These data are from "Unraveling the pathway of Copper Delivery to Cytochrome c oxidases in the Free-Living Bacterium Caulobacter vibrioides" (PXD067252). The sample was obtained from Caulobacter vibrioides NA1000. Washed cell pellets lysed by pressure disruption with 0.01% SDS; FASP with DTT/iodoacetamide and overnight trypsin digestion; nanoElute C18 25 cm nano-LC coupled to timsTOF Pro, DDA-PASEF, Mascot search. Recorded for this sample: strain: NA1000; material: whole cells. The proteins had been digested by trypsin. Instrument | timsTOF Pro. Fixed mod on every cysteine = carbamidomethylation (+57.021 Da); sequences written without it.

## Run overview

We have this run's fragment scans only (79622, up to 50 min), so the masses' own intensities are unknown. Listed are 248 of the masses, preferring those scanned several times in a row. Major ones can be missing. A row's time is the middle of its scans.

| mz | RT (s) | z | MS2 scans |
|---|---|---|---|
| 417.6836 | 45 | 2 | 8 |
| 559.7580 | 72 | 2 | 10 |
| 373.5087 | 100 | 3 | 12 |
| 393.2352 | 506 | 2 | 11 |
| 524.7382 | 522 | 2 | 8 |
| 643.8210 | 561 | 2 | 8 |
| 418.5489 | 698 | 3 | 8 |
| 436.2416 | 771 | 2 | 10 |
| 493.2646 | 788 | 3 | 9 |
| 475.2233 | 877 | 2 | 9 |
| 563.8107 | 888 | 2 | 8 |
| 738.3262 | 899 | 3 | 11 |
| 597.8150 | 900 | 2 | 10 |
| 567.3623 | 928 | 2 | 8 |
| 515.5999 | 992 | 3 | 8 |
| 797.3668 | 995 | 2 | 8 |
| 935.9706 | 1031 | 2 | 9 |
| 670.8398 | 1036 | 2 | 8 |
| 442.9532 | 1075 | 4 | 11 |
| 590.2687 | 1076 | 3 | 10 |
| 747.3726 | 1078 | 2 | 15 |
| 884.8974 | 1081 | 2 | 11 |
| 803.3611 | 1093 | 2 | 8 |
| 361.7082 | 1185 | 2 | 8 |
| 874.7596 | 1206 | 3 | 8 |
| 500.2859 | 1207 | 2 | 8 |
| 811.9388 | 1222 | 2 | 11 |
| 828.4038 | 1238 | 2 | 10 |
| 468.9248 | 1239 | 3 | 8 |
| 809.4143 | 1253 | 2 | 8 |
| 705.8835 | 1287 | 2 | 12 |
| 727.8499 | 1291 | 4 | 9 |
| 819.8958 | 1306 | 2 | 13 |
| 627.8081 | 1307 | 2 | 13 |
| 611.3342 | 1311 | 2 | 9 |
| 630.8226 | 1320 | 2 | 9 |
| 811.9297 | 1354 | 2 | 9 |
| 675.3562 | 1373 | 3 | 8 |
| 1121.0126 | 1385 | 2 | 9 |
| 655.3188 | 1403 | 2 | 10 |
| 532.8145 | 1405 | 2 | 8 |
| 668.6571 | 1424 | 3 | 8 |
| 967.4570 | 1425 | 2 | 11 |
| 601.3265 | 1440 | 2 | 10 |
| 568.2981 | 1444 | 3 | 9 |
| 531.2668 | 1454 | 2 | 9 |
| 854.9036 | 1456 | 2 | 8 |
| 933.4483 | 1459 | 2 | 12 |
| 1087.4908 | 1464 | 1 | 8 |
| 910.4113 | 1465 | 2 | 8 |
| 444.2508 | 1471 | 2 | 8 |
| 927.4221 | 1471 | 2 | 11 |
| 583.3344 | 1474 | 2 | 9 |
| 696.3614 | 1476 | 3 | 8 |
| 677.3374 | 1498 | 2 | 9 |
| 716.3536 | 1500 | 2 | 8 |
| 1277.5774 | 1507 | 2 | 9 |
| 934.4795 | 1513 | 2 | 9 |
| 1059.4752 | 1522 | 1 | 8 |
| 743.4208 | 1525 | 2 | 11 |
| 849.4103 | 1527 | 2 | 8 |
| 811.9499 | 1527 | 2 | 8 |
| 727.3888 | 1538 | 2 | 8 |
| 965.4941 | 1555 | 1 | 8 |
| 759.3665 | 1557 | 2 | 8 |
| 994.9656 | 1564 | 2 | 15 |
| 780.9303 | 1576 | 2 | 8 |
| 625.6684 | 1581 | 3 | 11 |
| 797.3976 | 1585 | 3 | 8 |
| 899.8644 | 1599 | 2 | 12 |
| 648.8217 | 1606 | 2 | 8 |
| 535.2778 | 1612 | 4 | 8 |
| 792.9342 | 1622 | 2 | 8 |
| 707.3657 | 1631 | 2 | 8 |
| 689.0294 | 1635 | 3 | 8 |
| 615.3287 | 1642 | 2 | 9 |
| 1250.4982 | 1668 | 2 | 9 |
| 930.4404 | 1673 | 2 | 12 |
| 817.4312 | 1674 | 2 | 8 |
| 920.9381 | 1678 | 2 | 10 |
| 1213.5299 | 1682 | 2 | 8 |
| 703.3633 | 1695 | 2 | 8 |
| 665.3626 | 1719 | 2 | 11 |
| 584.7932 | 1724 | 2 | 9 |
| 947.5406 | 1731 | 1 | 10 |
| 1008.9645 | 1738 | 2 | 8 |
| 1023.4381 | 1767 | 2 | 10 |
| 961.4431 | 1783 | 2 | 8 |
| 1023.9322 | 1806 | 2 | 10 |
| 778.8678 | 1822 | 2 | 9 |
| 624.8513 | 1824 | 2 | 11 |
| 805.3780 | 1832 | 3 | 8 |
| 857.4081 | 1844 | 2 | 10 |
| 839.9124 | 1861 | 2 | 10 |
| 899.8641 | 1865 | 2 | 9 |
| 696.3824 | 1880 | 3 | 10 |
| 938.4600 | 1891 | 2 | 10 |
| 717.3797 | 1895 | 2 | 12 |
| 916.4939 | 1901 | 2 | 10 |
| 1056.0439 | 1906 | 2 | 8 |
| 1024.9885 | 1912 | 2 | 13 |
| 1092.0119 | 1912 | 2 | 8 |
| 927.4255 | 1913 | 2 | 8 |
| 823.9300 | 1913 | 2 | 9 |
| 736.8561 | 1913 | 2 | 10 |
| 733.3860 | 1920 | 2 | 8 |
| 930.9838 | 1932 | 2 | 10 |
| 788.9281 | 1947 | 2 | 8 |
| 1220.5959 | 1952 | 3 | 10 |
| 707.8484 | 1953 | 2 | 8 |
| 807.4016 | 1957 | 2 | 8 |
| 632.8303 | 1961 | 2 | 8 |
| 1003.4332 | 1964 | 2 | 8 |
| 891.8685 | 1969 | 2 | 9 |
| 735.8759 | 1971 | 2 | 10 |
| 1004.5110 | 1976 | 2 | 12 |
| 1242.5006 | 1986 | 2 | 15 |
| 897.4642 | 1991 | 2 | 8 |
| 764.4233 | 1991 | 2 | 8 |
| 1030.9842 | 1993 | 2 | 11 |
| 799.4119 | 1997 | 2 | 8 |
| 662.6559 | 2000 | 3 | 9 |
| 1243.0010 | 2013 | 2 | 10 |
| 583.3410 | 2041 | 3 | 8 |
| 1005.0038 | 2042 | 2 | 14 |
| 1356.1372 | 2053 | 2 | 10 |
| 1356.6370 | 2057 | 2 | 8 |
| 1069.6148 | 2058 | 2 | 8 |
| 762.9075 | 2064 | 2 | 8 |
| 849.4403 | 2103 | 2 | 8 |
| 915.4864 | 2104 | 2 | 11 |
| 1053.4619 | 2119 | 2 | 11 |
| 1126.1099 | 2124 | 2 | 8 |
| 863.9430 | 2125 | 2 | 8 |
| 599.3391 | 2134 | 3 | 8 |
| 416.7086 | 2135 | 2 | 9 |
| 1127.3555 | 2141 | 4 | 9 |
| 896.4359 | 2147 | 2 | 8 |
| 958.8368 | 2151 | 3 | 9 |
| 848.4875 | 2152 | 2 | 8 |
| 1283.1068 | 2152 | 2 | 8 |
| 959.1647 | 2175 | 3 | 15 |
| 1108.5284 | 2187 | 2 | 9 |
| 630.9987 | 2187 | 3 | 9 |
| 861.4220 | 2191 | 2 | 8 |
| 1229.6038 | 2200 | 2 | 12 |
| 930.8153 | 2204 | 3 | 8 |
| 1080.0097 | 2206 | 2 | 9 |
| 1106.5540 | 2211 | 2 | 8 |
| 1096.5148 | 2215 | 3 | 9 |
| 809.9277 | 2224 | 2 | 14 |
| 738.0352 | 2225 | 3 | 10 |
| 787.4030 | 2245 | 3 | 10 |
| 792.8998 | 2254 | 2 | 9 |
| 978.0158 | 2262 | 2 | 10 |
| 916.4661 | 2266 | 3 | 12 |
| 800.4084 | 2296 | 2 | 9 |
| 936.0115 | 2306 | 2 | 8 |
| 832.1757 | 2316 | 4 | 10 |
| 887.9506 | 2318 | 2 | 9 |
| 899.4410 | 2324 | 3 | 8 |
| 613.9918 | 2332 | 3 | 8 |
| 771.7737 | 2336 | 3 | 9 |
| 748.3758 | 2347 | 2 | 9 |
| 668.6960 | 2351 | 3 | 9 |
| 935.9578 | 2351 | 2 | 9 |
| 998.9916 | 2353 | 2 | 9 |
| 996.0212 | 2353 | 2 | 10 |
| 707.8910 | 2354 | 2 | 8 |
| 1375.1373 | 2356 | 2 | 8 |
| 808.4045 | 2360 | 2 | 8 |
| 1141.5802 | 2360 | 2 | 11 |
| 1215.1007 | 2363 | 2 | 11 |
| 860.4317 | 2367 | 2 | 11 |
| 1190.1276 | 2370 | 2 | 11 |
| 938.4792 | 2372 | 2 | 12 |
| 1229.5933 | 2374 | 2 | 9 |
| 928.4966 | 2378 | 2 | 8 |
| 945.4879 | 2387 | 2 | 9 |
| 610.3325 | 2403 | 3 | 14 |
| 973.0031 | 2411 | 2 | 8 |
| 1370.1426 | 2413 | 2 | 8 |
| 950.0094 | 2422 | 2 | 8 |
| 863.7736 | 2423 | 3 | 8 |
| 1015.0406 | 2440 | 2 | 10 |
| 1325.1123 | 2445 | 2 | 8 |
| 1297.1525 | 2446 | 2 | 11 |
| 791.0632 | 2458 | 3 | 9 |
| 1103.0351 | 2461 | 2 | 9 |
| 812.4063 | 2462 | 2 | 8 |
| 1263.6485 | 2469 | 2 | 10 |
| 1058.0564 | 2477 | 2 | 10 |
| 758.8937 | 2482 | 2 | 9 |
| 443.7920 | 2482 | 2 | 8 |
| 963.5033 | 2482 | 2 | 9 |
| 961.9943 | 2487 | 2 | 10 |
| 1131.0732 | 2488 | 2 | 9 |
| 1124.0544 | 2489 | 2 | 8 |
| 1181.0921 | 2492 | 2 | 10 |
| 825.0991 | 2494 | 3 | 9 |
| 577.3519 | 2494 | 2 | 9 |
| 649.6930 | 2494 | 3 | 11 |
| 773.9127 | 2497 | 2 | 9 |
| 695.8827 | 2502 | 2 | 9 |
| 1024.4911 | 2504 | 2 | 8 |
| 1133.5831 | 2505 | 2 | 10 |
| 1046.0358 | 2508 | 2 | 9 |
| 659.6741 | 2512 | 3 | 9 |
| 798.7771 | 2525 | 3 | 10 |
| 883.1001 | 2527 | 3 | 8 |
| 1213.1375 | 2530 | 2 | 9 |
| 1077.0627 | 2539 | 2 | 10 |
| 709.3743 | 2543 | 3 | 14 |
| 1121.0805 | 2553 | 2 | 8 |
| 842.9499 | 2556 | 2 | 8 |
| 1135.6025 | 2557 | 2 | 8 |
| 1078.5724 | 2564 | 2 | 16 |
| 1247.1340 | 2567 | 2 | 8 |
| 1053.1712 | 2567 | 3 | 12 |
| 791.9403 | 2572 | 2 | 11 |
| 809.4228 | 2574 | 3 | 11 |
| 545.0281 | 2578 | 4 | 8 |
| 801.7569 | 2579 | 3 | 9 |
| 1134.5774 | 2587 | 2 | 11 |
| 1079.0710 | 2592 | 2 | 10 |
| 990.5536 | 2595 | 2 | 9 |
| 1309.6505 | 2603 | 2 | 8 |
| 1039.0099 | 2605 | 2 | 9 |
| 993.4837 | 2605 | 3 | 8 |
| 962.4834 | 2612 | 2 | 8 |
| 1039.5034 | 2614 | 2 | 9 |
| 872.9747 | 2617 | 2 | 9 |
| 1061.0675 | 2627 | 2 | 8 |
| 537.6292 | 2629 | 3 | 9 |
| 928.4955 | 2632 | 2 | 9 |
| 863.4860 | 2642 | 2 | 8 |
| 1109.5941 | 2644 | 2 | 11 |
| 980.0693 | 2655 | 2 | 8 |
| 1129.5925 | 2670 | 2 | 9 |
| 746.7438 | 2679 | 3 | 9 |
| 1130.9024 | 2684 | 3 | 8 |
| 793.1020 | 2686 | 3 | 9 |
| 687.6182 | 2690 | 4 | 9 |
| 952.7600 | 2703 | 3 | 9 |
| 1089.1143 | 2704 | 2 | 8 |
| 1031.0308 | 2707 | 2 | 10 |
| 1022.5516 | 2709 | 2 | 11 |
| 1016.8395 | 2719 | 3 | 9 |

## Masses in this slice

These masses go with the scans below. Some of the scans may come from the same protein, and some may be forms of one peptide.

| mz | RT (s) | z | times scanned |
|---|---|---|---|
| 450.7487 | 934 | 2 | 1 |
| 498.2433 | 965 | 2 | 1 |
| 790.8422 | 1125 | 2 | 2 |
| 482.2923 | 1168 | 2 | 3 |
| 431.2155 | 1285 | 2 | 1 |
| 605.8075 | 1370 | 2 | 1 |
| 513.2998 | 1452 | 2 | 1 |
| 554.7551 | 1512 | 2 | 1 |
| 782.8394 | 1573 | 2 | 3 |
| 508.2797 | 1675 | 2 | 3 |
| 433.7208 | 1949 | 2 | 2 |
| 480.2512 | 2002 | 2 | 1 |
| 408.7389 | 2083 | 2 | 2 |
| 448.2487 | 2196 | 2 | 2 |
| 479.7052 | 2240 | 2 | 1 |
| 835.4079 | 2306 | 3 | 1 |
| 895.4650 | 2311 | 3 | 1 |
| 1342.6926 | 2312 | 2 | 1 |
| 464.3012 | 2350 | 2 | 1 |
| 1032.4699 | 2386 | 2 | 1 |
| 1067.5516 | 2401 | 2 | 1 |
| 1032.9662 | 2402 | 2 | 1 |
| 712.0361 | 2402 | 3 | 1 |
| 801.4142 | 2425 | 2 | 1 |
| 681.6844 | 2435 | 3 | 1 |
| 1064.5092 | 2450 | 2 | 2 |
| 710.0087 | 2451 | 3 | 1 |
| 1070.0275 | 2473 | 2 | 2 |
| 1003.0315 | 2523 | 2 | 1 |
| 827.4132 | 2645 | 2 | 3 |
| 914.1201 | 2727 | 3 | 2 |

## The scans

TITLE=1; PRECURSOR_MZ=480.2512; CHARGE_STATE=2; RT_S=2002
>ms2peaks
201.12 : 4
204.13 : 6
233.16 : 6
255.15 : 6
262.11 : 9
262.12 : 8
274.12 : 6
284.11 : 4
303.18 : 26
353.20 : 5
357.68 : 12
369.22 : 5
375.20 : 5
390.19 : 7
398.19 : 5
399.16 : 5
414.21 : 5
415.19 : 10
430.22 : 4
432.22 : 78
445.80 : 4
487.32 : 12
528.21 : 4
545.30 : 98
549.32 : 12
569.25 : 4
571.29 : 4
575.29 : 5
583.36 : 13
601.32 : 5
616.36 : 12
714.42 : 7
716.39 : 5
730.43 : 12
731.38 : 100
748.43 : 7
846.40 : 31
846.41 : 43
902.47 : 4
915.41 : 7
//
Sequence: LDWIEGAR
Confidence: confident, 99%
Peak labels: a2 (201.12); y3 (303.18); y6-NH3 2+ (357.68); y4-H2O (414.21); b3 (415.19); y4 (432.22); y5 (545.30); y6 (731.38); y7 (846.41)

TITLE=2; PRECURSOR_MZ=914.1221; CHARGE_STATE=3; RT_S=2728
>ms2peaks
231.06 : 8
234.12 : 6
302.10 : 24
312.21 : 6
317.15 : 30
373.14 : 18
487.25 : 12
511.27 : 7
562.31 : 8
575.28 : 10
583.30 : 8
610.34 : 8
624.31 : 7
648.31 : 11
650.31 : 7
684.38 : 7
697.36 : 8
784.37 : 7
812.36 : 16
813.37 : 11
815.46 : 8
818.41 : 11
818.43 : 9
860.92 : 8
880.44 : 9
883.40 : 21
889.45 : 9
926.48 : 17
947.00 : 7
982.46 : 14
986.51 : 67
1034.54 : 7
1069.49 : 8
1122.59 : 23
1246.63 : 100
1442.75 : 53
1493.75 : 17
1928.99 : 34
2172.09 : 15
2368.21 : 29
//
Sequence: DDAAPVGWAVSTQPVPYPAAVAAMEAR
Confidence: confident, 99%
Peak labels: b2 (231.06); b3 (302.10); int. STQ (317.15); b4 (373.14); y11 2+ (575.28); y6 (648.31); a8 (784.37); b8 (812.36); y8 (818.41); b9 (883.40); y9 (889.45); b10 (982.46); y10 (986.51); b11 (1069.49); y12 (1246.63); y14 (1442.75); y19 (1928.99); y21 (2172.09); y23 (2368.21)

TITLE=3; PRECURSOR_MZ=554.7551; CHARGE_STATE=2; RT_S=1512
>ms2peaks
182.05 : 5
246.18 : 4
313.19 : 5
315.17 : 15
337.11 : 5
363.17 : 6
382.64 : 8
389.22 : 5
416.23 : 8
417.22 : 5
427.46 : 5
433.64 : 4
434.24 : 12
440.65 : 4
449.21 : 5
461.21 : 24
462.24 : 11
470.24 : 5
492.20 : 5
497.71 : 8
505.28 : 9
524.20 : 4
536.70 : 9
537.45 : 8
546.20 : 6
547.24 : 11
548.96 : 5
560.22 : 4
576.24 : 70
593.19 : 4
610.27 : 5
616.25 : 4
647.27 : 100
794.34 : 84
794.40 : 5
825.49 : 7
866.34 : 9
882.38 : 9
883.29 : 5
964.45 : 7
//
Sequence: SGGLFAN(+0.98)GDNR
Confidence: confident, 98%
Peak labels: b4 (315.17); int. GLFA (389.22); a5 (434.24); y4 (461.21); b5 (462.24); y5 (576.24); y6 (647.27); y7 (794.34); y9 (964.45)

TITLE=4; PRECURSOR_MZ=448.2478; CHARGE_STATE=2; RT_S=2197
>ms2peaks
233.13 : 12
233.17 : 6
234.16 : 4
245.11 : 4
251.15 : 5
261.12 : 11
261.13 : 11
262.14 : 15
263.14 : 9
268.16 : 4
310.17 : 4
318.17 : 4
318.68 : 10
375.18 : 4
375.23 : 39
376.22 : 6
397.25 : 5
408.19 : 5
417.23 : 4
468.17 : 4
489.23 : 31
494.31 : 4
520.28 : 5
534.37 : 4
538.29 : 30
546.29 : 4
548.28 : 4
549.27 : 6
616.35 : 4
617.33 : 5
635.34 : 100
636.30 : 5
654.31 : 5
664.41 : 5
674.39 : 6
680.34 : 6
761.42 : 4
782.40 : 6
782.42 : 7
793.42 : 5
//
Sequence: LFPYLDK
Confidence: confident, 99%
Peak labels: a2 (233.17); y2-NH3 (245.11); y2 (262.14); y5 2+ (318.17); y3 (375.23); int. FPY (408.19); y4-H2O (520.28); y4 (538.29); b5-H2O (616.35); y5-H2O (617.33); y5 (635.34); y6 (782.40)

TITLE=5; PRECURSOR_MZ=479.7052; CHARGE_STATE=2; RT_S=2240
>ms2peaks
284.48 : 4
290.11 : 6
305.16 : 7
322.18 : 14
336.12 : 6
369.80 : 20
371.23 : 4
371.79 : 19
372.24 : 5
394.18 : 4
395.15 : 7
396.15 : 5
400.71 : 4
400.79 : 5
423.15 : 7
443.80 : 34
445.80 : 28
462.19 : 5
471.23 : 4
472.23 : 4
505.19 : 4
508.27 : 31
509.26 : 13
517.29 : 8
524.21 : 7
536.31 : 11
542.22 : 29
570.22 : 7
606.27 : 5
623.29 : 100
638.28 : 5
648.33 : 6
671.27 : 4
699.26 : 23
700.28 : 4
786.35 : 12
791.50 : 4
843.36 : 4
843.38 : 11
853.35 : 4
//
Sequence: DGYDWFR
Confidence: confident, 99%
Peak labels: y2-NH3 (305.16); y2 (322.18); b3 (336.12); y3 (508.27); y4-NH3 (606.27); y4 (623.29); y5 (786.35); y6 (843.38)

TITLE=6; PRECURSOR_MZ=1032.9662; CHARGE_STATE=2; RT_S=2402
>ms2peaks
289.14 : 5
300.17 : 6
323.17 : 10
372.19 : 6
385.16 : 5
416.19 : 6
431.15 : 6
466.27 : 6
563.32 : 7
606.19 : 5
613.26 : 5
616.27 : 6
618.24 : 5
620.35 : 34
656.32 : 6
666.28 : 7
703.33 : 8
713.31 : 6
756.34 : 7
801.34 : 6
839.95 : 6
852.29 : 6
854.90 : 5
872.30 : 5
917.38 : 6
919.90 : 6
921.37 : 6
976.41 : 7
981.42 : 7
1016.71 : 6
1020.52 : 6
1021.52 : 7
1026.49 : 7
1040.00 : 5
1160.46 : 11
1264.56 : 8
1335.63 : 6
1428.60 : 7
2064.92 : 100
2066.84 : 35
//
Sequence: IWDEWADEN(+0.98)GDLGPVYGK
Confidence: fairly confident, 95%
Peak labels: b2 (300.17); y4 (466.27); y5 (563.32); y6 (620.35); y17 2+ (976.41); y10 (1020.52); y10 isotope (1021.52); b9 (1160.46); y12 (1264.56); y13 (1335.63); parent (2064.92)

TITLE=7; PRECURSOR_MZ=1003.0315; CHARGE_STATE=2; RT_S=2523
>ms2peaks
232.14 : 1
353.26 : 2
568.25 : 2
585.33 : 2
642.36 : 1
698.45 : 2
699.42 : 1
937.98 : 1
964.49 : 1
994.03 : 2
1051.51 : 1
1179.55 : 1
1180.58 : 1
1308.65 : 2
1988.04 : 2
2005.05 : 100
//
Sequence: LPGIGFIGAQSGQIVYGDGR
Confidence: tentative, 60%
Peak labels: y2 (232.14); b6 (585.33); y19-NH3 2+ (937.98); y9 (964.49); parent-H2O 2+ (994.03); y10 (1051.51); parent (2005.05)

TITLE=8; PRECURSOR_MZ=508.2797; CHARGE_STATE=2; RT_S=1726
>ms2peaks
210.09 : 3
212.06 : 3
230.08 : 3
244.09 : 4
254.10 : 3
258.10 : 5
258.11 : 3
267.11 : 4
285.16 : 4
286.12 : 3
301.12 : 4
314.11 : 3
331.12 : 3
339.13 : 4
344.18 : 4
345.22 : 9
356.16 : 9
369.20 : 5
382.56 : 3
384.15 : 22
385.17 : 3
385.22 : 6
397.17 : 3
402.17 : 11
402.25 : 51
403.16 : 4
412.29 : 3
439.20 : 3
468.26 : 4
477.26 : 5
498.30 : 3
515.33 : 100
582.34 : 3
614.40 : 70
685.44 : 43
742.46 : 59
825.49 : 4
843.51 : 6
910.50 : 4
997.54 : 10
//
Sequence: DGTGAVIGGIR
Confidence: confident, 99%
Peak labels: b4 (331.12); y3 (345.22); b5-H2O (384.15); y4-NH3 (385.22); b5 (402.17); y4 (402.25); y5-NH3 (498.30); y5 (515.33); y6 (614.40); y7 (685.44); y8 (742.46); y9-H2O (825.49); y9 (843.51)

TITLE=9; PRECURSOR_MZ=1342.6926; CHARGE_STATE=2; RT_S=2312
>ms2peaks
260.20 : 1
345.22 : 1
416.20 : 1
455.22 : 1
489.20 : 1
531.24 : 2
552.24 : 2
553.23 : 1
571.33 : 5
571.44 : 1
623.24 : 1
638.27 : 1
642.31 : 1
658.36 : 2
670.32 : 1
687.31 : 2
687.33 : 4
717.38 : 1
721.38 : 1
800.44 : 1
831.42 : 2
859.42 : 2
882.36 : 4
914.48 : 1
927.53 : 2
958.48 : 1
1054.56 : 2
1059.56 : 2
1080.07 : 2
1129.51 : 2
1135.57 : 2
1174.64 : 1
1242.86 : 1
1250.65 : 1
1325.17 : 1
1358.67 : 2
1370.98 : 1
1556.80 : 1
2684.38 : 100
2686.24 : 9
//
Sequence: VSTQDGVATVTLADPTTLNAASPEVAR
Confidence: fairly confident, 90%
Peak labels: b5 (531.24); y5 (571.33); y6 (658.36); b7-NH3 (670.32); b7 (687.33); y14 2+ (721.38); y8 (800.44); a9 (831.42); b9 (859.42); y9 (914.48); b10 (958.48); b14 (1358.67); b16 (1556.80); parent (2684.38)

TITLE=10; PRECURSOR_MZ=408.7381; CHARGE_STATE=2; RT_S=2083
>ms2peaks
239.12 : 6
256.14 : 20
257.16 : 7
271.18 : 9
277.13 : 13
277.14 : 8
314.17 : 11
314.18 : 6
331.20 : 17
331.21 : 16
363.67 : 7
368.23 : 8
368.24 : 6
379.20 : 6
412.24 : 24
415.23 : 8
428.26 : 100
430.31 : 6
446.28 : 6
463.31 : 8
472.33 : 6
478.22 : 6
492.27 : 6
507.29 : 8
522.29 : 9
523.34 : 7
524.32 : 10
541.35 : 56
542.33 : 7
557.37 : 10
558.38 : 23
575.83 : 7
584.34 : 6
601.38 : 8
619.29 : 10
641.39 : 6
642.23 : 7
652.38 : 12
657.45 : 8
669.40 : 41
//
Sequence: FQIPGVR
Confidence: fairly confident, 95%
Peak labels: y2-NH3 (257.16); y5 2+ (271.18); y3-NH3 (314.18); y3 (331.21); y4 (428.26); y5-NH3 (524.32); y5 (541.35); y6-NH3 (652.38); y6 (669.40)

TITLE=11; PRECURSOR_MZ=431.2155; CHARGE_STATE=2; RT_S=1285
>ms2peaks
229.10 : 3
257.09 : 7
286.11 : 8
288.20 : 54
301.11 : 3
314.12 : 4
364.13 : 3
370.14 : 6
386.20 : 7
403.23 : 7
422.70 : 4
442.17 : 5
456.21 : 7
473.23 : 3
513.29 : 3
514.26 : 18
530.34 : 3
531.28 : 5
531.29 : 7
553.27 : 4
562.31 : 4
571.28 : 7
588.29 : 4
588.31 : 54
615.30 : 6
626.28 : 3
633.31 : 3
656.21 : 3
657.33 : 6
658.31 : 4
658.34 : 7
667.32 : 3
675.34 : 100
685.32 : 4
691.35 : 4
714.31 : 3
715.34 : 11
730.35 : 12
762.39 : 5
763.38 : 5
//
Sequence: WSGQDLR
Confidence: confident, 99%
Peak labels: y2 (288.20); y3-NH3 (386.20); y3 (403.23); parent-NH3 2+ (422.70); b4-NH3 (442.17); y4-NH3 (514.26); y4 (531.29); y5-NH3 (571.28); y5 (588.31); y6-H2O (657.33); y6-NH3 (658.31); y6 (675.34)

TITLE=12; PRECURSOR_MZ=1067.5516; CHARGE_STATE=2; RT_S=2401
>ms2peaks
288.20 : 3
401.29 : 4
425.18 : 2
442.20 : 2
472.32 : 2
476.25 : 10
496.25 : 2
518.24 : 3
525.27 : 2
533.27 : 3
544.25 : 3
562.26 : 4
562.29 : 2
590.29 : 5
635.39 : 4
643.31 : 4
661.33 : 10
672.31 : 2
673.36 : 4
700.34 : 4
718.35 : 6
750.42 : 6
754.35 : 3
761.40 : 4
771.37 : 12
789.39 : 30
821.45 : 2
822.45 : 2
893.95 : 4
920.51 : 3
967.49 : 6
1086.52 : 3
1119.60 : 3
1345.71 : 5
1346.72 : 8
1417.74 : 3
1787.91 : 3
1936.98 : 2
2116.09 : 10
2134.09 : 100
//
Sequence: VTFQGGAGAPEAQVADYALLR
Confidence: confident, 99%
Peak labels: y2 (288.20); y3 (401.29); y4 (472.32); b4 (476.25); int. PEAQV (525.27); b5 (533.27); b6 (590.29); y5 (635.39); b7-H2O (643.31); b7 (661.33); y12 2+ (673.36); b8-H2O (700.34); b8 (718.35); y6 (750.42); a9 (761.40); b9-H2O (771.37); b9 (789.39); y7 (821.45); y7 isotope (822.45); y18 2+ (893.95); y8 (920.51); y19 2+ (967.49); b12 (1086.52); y10 (1119.60); y12 (1345.71); y12 isotope (1346.72); parent (2134.09)

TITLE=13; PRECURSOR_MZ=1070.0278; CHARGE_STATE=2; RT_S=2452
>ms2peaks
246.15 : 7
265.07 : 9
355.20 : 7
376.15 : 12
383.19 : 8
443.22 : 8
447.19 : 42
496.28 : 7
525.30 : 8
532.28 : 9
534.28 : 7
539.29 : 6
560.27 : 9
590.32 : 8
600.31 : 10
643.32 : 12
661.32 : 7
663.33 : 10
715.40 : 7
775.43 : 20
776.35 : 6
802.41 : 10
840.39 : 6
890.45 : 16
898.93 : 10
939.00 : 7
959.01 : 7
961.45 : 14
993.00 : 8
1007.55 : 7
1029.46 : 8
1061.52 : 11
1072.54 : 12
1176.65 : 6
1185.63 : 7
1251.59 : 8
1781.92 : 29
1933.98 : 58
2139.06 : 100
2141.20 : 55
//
Sequence: M(+15.99)DLALTDTTSALDSDTLIAR
Confidence: fairly confident, 90%
Peak labels: y2 (246.15); b3 (376.15); b4-CH4SO (383.19); b4 (447.19); a5 (532.28); b5 (560.27); b6-H2O (643.32); b6 (661.32); y7 (775.43); b7 (776.35); y8 (890.45); y18 2+ (939.00); parent-NH3 2+ (1061.52)

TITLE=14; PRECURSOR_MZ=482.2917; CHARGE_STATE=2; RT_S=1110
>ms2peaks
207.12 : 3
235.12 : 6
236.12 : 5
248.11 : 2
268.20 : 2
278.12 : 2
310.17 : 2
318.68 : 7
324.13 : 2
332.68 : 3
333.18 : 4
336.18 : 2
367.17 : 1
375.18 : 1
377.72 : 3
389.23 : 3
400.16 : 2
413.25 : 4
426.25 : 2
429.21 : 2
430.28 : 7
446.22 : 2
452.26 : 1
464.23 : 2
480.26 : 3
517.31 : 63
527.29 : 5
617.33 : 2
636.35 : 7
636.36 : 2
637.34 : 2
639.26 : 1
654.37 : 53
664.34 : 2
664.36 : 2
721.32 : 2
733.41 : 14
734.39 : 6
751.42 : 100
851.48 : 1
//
Sequence: IVPHSAALR
Confidence: confident, 99%
Peak labels: y6-H2O 2+ (318.68); int. HSAA (367.17); y4-NH3 (413.25); y4 (430.28); int. PHSAA (464.23); y5 (517.31); y6-H2O (636.36); y6-NH3 (637.34); y6 (654.37); y7-H2O (733.41); y7-NH3 (734.39); y7 (751.42)

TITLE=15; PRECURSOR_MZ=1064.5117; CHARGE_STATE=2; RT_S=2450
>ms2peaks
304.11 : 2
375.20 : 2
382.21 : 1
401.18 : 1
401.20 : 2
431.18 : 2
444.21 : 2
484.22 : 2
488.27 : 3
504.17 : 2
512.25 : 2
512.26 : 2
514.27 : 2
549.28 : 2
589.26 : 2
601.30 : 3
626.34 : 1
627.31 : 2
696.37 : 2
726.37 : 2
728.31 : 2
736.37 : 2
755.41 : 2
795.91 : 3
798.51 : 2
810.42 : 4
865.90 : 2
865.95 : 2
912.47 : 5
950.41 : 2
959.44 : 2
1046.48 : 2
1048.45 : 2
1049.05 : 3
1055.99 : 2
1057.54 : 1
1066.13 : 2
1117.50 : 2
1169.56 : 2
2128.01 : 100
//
Sequence: LVWDSLDSDWTGQLHAER
Confidence: fairly confident, 90%
Peak labels: y3 (375.20); y4 (512.26); b4 (514.27); y9 2+ (549.28); b5 (601.30); b6-H2O (696.37); y6-NH3 (736.37); y7 (810.42)

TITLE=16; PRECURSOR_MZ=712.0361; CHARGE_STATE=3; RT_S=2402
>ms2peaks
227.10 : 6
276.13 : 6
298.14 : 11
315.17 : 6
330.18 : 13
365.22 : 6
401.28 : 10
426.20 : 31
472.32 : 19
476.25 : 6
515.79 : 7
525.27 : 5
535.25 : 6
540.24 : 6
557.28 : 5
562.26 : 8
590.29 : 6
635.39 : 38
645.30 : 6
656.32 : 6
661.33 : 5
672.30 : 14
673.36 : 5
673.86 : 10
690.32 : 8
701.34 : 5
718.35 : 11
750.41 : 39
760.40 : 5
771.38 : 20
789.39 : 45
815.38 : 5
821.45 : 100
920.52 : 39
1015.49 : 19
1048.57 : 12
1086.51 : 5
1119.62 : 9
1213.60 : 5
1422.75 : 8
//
The same neutral mass as scan 12, at another charge and at about the same time. Recurring here: that scan's y3, y4, y5, y6, y7, y8, y10 and y12 2+.
Sequence: VTFQGGAGAPEAQVADYALLR
Confidence: confident, 99%
Peak labels: int. PE (227.10); int. FQ (276.13); int. APE (298.14); b3-H2O (330.18); y3 (401.28); int. PEAQ (426.20); y4 (472.32); b4 (476.25); y9-H2O 2+ (515.79); int. PEAQV (525.27); b6 (590.29); y5 (635.39); b7 (661.33); y12 2+ (673.36); b8 (718.35); y6 (750.41); b9-H2O (771.38); b9 (789.39); y7 (821.45); y8 (920.52); b11 (1015.49); y9 (1048.57); b12 (1086.51); y10 (1119.62)

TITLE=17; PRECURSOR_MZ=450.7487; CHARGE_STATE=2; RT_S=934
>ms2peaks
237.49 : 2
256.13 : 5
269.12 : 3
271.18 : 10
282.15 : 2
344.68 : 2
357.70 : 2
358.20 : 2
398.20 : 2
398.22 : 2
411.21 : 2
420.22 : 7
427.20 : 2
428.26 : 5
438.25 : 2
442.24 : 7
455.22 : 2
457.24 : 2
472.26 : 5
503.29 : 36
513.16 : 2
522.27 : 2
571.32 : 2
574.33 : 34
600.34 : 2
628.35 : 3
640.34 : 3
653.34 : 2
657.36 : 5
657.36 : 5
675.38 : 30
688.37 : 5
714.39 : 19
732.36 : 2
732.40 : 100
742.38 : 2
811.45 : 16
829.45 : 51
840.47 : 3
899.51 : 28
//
Sequence: APGTAGGTLR
Confidence: confident, 99%
Peak labels: y2-NH3 (271.18); y8-H2O 2+ (357.70); b5 (398.20); y4-H2O (428.26); y5 (503.29); y6 (574.33); y7-H2O (657.36); y7 (675.38); y8-H2O (714.39); y8 (732.40); y9-H2O (811.45); y9 (829.45)

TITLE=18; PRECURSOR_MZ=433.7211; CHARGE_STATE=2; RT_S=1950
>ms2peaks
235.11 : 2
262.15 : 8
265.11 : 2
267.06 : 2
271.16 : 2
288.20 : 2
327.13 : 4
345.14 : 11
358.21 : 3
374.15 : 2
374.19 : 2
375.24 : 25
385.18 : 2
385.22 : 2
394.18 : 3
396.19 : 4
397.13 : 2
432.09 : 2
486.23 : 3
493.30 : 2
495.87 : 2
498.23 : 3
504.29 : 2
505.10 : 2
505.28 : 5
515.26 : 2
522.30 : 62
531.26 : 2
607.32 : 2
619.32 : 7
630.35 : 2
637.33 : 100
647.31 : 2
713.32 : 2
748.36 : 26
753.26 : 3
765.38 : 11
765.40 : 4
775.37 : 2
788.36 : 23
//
Sequence: NETFVTR
Confidence: leaning, 75%
Peak labels: b3-H2O (327.13); b3 (345.14); y3-NH3 (358.21); y3 (375.24); y4-H2O (504.29); y4-NH3 (505.28); y4 (522.30)

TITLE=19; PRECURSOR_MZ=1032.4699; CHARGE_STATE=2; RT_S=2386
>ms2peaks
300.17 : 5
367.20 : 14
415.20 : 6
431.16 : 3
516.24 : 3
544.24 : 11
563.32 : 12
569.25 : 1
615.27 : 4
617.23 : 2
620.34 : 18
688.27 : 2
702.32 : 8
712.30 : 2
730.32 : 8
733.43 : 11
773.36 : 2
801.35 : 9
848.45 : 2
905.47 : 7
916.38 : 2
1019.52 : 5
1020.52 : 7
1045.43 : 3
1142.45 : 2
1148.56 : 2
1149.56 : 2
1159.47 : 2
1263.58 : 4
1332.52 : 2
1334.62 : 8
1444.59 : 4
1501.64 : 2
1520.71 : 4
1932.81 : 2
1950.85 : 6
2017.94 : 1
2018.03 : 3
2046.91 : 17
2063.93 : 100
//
Compared with scan 6, this peptide measures about 0.99 Da lighter. Recurring here: that scan's b2, y5 and y6. Moved by the same mass: scan 6's b9 to 1159.47, y10 to 1019.52, y12 to 1263.58, y13 to 1334.62.
Sequence: IWDEWADENGDLGPVYGK
Confidence: confident, 99%
Peak labels: b2 (300.17); y3 (367.20); b3 (415.20); int. WDE (431.16); a4 (516.24); b4 (544.24); y5 (563.32); int. WDEW (617.23); y6 (620.34); a5 (702.32); b5-H2O (712.30); b5 (730.32); y7 (733.43); a6 (773.36); b6 (801.35); y8 (848.45); y9 (905.47); b7 (916.38); y10 (1019.52); b8 (1045.43); b9-NH3 (1142.45); y11 (1148.56); y11 isotope (1149.56); b9 (1159.47); y12 (1263.58); y13 (1334.62); b12 (1444.59); b13 (1501.64); y14 (1520.71); y17-H2O (1932.81); y17 (1950.85); parent (2063.93)

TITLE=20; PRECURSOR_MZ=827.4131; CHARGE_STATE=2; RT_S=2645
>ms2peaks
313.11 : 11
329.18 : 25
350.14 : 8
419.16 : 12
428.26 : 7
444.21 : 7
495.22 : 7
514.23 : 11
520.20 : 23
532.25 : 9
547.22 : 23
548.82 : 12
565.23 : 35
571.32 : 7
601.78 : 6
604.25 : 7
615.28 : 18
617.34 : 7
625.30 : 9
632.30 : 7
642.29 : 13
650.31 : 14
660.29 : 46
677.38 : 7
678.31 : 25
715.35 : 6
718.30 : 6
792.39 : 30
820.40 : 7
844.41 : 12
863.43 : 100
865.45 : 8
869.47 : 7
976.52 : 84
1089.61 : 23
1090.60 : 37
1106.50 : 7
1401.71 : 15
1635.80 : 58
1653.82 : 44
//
Sequence: FSDNTLLADMTANLK
Confidence: fairly confident, 90%
Peak labels: b3 (350.14); int. ADMT (419.16); int. DNTL (444.21); b5-H2O (547.22); b5 (565.23); a6 (650.31); b6-H2O (660.29); y6 (677.38); b6 (678.31); y7 (792.39); b8-H2O (844.41); y8 (863.43); y9 (976.52); y10 (1089.61); y13-H2O (1401.71); parent (1653.82)

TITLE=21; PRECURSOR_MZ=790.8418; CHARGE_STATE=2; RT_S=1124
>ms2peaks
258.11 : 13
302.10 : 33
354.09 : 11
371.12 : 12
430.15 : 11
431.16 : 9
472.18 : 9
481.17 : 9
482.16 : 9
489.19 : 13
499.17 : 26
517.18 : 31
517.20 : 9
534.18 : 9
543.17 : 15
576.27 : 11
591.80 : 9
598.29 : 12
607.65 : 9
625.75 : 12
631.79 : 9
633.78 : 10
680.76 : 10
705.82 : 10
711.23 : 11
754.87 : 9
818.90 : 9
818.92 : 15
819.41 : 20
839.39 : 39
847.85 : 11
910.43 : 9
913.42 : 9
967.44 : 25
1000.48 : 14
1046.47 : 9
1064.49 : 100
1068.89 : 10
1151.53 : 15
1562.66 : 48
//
Sequence: DGEQSPGASM(+15.99)SLEEK
Confidence: fairly confident, 90%
Peak labels: b3 (302.10); b4 (430.15); a5 (489.19); b5-H2O (499.17); b5 (517.18); y11 2+ (576.27); y12-NH3 2+ (631.79); y7 (839.39); y8 (910.43); y9 (967.44); y10-H2O (1046.47); y10 (1064.49); y11 (1151.53)

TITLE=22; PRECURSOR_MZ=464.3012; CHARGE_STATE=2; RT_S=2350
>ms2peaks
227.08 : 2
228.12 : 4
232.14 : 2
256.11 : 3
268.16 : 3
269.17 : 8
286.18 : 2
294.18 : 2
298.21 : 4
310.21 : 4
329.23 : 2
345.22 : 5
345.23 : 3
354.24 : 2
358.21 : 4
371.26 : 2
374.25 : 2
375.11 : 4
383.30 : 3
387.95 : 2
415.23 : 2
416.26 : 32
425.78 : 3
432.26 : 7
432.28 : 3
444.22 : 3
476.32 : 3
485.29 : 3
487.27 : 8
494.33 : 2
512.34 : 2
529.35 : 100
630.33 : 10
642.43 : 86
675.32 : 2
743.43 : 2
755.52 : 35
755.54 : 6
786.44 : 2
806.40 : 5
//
Sequence: ATILLALGR
Confidence: confident, 99%
Peak labels: b3-H2O (268.16); b3 (286.18); int. LLA (298.21); y3 (345.22); y4 (416.26); b5-H2O (494.33); b5 (512.34); y5 (529.35); y6 (642.43); y7 (755.52)

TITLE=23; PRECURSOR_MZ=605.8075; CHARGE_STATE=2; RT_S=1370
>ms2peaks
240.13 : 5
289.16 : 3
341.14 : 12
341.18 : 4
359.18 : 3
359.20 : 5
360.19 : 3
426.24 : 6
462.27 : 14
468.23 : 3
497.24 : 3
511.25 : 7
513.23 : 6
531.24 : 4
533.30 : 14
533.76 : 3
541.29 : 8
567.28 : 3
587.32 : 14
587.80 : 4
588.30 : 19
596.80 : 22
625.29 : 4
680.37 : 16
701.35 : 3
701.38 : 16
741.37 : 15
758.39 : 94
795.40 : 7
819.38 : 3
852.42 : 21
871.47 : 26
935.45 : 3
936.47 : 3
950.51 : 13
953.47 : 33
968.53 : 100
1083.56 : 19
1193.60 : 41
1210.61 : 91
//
Sequence: EKTGDFASSLR
Confidence: confident, 99%
Peak labels: b2-H2O (240.13); b3-H2O (341.18); b3 (359.20); y4 (462.27); y9-H2O 2+ (468.23); b5-H2O (513.23); b5 (531.24); y5 (533.30); y10 2+ (541.29); parent-H2O 2+ (596.80); y6 (680.37); y7 (795.40); y8 (852.42); y9-H2O (935.45); y9 (953.47); parent (1210.61)
Another precursor seems to contribute: GADPIGNGQLNR (2+), giving y2 (289.16); b4 (341.14); b6 (511.25); y5 (587.32); y7 (758.39); y8 (871.47); y9 (968.53); y10 (1083.56)

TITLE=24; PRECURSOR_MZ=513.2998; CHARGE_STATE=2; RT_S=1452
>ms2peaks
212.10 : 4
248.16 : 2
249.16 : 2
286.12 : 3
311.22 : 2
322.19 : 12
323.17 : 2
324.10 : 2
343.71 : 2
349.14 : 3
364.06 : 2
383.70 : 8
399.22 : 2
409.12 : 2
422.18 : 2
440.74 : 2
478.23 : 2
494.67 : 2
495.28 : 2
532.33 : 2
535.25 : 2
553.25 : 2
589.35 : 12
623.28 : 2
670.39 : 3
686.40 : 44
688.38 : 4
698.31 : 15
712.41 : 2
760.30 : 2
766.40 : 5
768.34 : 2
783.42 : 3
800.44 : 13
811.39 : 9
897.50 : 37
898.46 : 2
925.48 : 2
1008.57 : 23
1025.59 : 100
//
Sequence: KPNPGMILR
Confidence: confident, 99%
Peak labels: int. PGM (286.12); b3-H2O (322.19); b3-NH3 (323.17); y6 2+ (343.71); y8-NH3 2+ (440.74); y4 (532.33); y5 (589.35); y6 (686.40); y7-NH3 (783.42); y7 (800.44); y8 (897.50); parent (1025.59)

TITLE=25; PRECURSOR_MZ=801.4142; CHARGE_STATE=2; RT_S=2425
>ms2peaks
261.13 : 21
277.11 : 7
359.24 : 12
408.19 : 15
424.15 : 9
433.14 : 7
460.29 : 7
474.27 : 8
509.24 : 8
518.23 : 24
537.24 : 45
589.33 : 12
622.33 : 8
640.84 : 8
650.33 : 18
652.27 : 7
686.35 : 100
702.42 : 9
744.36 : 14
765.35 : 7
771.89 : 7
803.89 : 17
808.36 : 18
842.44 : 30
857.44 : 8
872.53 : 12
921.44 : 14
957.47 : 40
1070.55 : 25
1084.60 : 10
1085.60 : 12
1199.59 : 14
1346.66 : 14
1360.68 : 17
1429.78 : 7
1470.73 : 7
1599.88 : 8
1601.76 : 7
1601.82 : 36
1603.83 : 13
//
Sequence: LQM(+15.99)EPDAVLEAITR
Confidence: fairly confident, 90%
Peak labels: y4 (460.29); b4 (518.23); y5 (589.33); y6 (702.42); y8 (872.53); y10 (1084.60); y10 isotope (1085.60); y12 (1360.68); y13-H2O (1470.73); parent (1601.82)

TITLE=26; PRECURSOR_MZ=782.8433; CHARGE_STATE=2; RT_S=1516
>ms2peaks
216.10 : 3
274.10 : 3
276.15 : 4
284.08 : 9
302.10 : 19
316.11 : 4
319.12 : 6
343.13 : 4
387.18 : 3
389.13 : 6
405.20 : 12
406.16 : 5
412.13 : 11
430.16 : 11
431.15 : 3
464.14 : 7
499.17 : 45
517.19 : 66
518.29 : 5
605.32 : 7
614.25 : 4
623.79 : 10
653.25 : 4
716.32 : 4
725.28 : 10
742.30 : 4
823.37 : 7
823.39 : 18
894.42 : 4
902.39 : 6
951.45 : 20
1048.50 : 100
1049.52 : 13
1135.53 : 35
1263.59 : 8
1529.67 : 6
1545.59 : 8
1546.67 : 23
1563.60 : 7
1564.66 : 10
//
Compared with scan 21, the neutral mass is about 16.00 Da lighter. Recurring here: scan 21's b3, b4 and b5. Moved by the same mass: scan 21's y7 to 823.39, y8 to 894.42, y9 to 951.45, y10 to 1048.50, y11 to 1135.53.
Sequence: DGEQSPGASMSLEEK
Confidence: confident, 99%
Peak labels: int. QS (216.10); a3 (274.10); y2 (276.15); b3-H2O (284.08); b3 (302.10); y3-H2O (387.18); y3 (405.20); b4 (430.16); b5-H2O (499.17); b5 (517.19); y5 (605.32); b6 (614.25); y12-NH3 2+ (623.79); b7-H2O (653.25); y14-H2O 2+ (716.32); b8-NH3 (725.28); b8 (742.30); y7 (823.39); y8 (894.42); y9 (951.45); y10 (1048.50); y11 (1135.53); y12 (1263.59)

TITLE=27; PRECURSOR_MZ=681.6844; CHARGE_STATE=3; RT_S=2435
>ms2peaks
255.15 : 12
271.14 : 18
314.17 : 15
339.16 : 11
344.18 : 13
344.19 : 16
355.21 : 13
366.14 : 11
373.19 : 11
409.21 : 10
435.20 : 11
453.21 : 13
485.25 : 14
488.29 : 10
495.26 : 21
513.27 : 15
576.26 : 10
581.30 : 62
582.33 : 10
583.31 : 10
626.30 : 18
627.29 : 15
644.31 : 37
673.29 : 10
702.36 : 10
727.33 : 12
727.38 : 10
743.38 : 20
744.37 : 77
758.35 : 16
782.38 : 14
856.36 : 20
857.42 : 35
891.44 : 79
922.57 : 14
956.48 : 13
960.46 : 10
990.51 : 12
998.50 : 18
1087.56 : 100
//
Sequence: QAALEMVGGVPVFYPEAHK
Confidence: confident, 99%
Peak labels: b3 (271.14); y3 (355.21); int. PEAH (435.20); b5-H2O (495.26); b5 (513.27); y5 (581.30); b6-H2O (626.30); b6-NH3 (627.29); b6 (644.31); y6-NH3 (727.33); b7 (743.38); y6 (744.37); b8-H2O (782.38); b9 (857.42); y7 (891.44); b10 (956.48); y8 (990.51); y9 (1087.56)

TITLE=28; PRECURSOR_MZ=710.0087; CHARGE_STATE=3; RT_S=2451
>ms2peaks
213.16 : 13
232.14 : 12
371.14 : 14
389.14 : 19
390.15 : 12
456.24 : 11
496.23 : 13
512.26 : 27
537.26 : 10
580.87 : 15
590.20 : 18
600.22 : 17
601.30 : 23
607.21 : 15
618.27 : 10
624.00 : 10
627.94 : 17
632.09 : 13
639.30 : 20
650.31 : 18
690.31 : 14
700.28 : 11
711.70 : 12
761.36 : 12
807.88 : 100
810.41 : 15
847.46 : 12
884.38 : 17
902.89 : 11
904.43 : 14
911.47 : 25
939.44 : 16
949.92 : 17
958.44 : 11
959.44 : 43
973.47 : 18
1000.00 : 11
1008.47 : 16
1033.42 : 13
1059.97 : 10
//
Sequence: LVWDSLDSDWTGQLHAER
Confidence: fairly confident, 90%
Peak labels: b2 (213.16); y8 2+ (456.24); y4 (512.26); b5 (601.30); y11 2+ (650.31); y14 2+ (807.88); b16-NH3 2+ (904.43); y8 (911.47); y16-NH3 2+ (949.92); y16 2+ (958.44)

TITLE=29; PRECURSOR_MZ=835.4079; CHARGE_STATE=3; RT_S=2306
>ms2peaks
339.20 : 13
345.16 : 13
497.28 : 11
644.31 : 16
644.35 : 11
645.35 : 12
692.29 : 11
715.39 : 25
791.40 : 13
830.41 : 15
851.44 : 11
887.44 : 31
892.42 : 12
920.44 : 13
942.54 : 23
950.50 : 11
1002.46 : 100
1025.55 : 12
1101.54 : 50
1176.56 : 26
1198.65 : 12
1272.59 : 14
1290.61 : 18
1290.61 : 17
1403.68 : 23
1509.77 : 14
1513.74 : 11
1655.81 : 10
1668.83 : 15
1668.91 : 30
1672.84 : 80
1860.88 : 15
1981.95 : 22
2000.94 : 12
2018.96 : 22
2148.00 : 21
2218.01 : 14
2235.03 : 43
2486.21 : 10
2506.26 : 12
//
Sequence: LGVSEGTFEANANLVDGDAFGGHVK
Confidence: tentative, 50%
Could also be: IGVSEGTFEANANLVDGDAFGGHVK (tentative, 50%)
I/L variants: identical fragment masses.
Peak labels, assuming the first: b4-H2O (339.20); y5 (497.28); y6 (644.35); y7 (715.39); b8 (791.40); y8 (830.41); y9 (887.44); b9 (920.44); y10 (1002.46); y11 (1101.54); b12 (1176.56); b13-H2O (1272.59); b13 (1290.61); b14 (1403.68); y15 (1513.74); b19 (1860.88); y20-H2O (2000.94); y20 (2018.96); y21 (2148.00); y22-NH3 (2218.01); y22 (2235.03)

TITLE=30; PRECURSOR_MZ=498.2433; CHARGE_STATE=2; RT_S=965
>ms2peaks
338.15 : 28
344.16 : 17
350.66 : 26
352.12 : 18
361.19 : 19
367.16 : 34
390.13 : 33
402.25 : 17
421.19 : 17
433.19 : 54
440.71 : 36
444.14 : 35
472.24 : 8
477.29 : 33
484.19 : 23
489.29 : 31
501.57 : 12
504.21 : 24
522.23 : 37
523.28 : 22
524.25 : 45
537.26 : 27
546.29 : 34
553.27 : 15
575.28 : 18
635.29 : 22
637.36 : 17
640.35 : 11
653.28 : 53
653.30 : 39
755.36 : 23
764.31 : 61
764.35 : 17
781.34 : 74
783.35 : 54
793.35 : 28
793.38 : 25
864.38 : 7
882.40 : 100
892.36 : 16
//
Sequence: LTQEYDAR
Confidence: confident, 99%
Peak labels: y3-NH3 (344.16); y7-NH3 2+ (433.19); b4 (472.24); y4 (524.25); y5-H2O (635.29); y5 (653.28); y6-NH3 (764.31); y6 (781.34); y7-H2O (864.38); y7 (882.40)

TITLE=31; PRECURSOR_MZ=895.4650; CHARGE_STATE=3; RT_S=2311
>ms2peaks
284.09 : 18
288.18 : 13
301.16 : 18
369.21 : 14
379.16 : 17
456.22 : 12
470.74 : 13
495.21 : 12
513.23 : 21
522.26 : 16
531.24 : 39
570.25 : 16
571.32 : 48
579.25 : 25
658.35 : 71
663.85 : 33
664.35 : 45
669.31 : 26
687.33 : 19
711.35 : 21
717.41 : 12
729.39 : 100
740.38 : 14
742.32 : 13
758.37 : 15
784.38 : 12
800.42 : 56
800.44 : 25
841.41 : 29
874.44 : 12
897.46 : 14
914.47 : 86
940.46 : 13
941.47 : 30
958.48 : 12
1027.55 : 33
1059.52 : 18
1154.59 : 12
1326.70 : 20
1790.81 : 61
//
The same neutral mass as scan 9, at another charge and at about the same time. Recurring here: that scan's b5, b7, b10, y5, y6, y8 and y9.
Sequence: VSTQDGVATVTLADPTTLNAASPEVAR
Confidence: fairly confident, 90%
Peak labels: b5-H2O (513.23); b5 (531.24); b6-H2O (570.25); y5 (571.32); y6 (658.35); y13 2+ (663.85); y13 2+ isotope (664.35); b7-H2O (669.31); b7 (687.33); y7 (729.39); b8 (758.37); y8 (800.42); b9-H2O (841.41); y9 (914.47); b10-H2O (940.46); b10 (958.48); y10 (1027.55); b11 (1059.52); b12-H2O (1154.59); y13 (1326.70)

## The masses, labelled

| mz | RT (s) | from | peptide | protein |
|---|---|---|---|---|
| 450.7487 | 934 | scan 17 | APGTAGGTLR | cpaH |
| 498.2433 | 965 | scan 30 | LTQEYDAR | DUF2987 domain-containing protein (A0A0H3C8T8) |
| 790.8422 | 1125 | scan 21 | DGEQSPGASM(+15.99)SLEEK | leuA |
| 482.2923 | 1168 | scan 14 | IVPHSAALR | leuA |
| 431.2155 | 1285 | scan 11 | WSGQDLR | flbA |
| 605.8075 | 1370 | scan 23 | EKTGDFASSLR | flbA |
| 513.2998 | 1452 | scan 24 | KPNPGMILR | D,D-heptose 1,7-bisphosphate phosphatase (A0A0H3CCB7) |
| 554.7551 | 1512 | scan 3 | SGGLFAN(+0.98)GDNR | TonB-dependent receptor (A0A0H3CDQ6) |
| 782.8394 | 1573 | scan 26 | DGEQSPGASMSLEEK | leuA |
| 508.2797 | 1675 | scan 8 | DGTGAVIGGIR | TonB-dependent receptor (A0A0H3CDQ6) |
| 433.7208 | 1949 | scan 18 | NETFVTR (uncertain) | DUF4198 domain-containing protein (A0A0H3CE32), if the peptide is right |
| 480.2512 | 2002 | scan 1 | LDWIEGAR | D,D-heptose 1,7-bisphosphate phosphatase (A0A0H3CCB7) |
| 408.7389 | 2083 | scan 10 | FQIPGVR | flbA |
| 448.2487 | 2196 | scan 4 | LFPYLDK | DUF2987 domain-containing protein (A0A0H3C8T8) |
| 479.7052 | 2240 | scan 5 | DGYDWFR | Lipoprotein (A0A0H3C7V0) |
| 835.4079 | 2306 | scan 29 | LGVSEGTFEANANLVDGDAFGGHVK (I or L uncertain) | TonB-dependent receptor (A0A0H3CDQ6) |
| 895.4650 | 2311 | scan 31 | VSTQDGVATVTLADPTTLNAASPEVAR | Enoyl-CoA hydratase (A0A0H3C7R8) |
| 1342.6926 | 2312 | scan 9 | VSTQDGVATVTLADPTTLNAASPEVAR | Enoyl-CoA hydratase (A0A0H3C7R8) |
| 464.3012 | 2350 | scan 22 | ATILLALGR | flbA |
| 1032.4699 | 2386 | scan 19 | IWDEWADENGDLGPVYGK | thyA |
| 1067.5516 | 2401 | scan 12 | VTFQGGAGAPEAQVADYALLR | Lipoprotein (A0A0H3C7V0) |
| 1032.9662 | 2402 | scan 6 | IWDEWADEN(+0.98)GDLGPVYGK | thyA |
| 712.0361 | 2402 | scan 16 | VTFQGGAGAPEAQVADYALLR | Lipoprotein (A0A0H3C7V0) |
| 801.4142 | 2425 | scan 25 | LQM(+15.99)EPDAVLEAITR | leuA |
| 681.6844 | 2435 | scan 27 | QAALEMVGGVPVFYPEAHK | DUF2987 domain-containing protein (A0A0H3C8T8) |
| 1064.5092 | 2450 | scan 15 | LVWDSLDSDWTGQLHAER | Enoyl-CoA hydratase (A0A0H3C7R8) |
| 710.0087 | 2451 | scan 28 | LVWDSLDSDWTGQLHAER | Enoyl-CoA hydratase (A0A0H3C7R8) |
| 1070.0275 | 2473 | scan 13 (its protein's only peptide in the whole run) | M(+15.99)DLALTDTTSALDSDTLIAR | mnmA (rests on one peptide) |
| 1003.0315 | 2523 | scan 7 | LPGIGFIGAQSGQIVYGDGR (uncertain) | DUF2987 domain-containing protein (A0A0H3C8T8), if the peptide is right |
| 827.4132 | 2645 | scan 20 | FSDNTLLADMTANLK | TonB-dependent receptor (A0A0H3CDQ6) |
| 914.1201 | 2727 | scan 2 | DDAAPVGWAVSTQPVPYPAAVAAMEAR | lipB |

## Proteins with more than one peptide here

- Scans 1 and 24: 2 peptides of D,D-heptose 1,7-bisphosphate phosphatase (CCNA_03731, A0A0H3CCB7). These scans cover residues 34-41 and 117-125 of its 181 residues.
- Scans 3, 8, 20 and 29: 4 peptides of TonB-dependent receptor (CCNA_03574, A0A0H3CDQ6). These scans cover residues 179-203, 313-327, 490-500 and 650-660 of its 800 residues.
- Scans 4, 27 and 30: 3 peptides of DUF2987 domain-containing protein (CCNA_02338, A0A0H3C8T8). These scans cover residues 38-44, 131-138 and 186-204 of its 225 residues. Scan 7 may belong here too.
- Scans 5, 12 and 16: 2 peptides of Lipoprotein (CCNA_01344, A0A0H3C7V0). These scans cover residues 60-80 and 88-94 of its 178 residues.
- Scans 9, 15, 28 and 31: 2 peptides of Enoyl-CoA hydratase (CCNA_01927, A0A0H3C7R8). These scans cover residues 8-34 and 220-237 of its 267 residues.
- Scans 10, 11, 22 and 23: 4 peptides of Protein FlbA (flbA, P21296). These scans cover residues 102-112, 271-279 and 301-314 of its 596 residues.
- Scans 14, 21, 25 and 26: 3 peptides of 2-isopropylmalate synthase (leuA, B8H607). These scans cover residues 24-38, 121-134 and 447-455 of its 524 residues.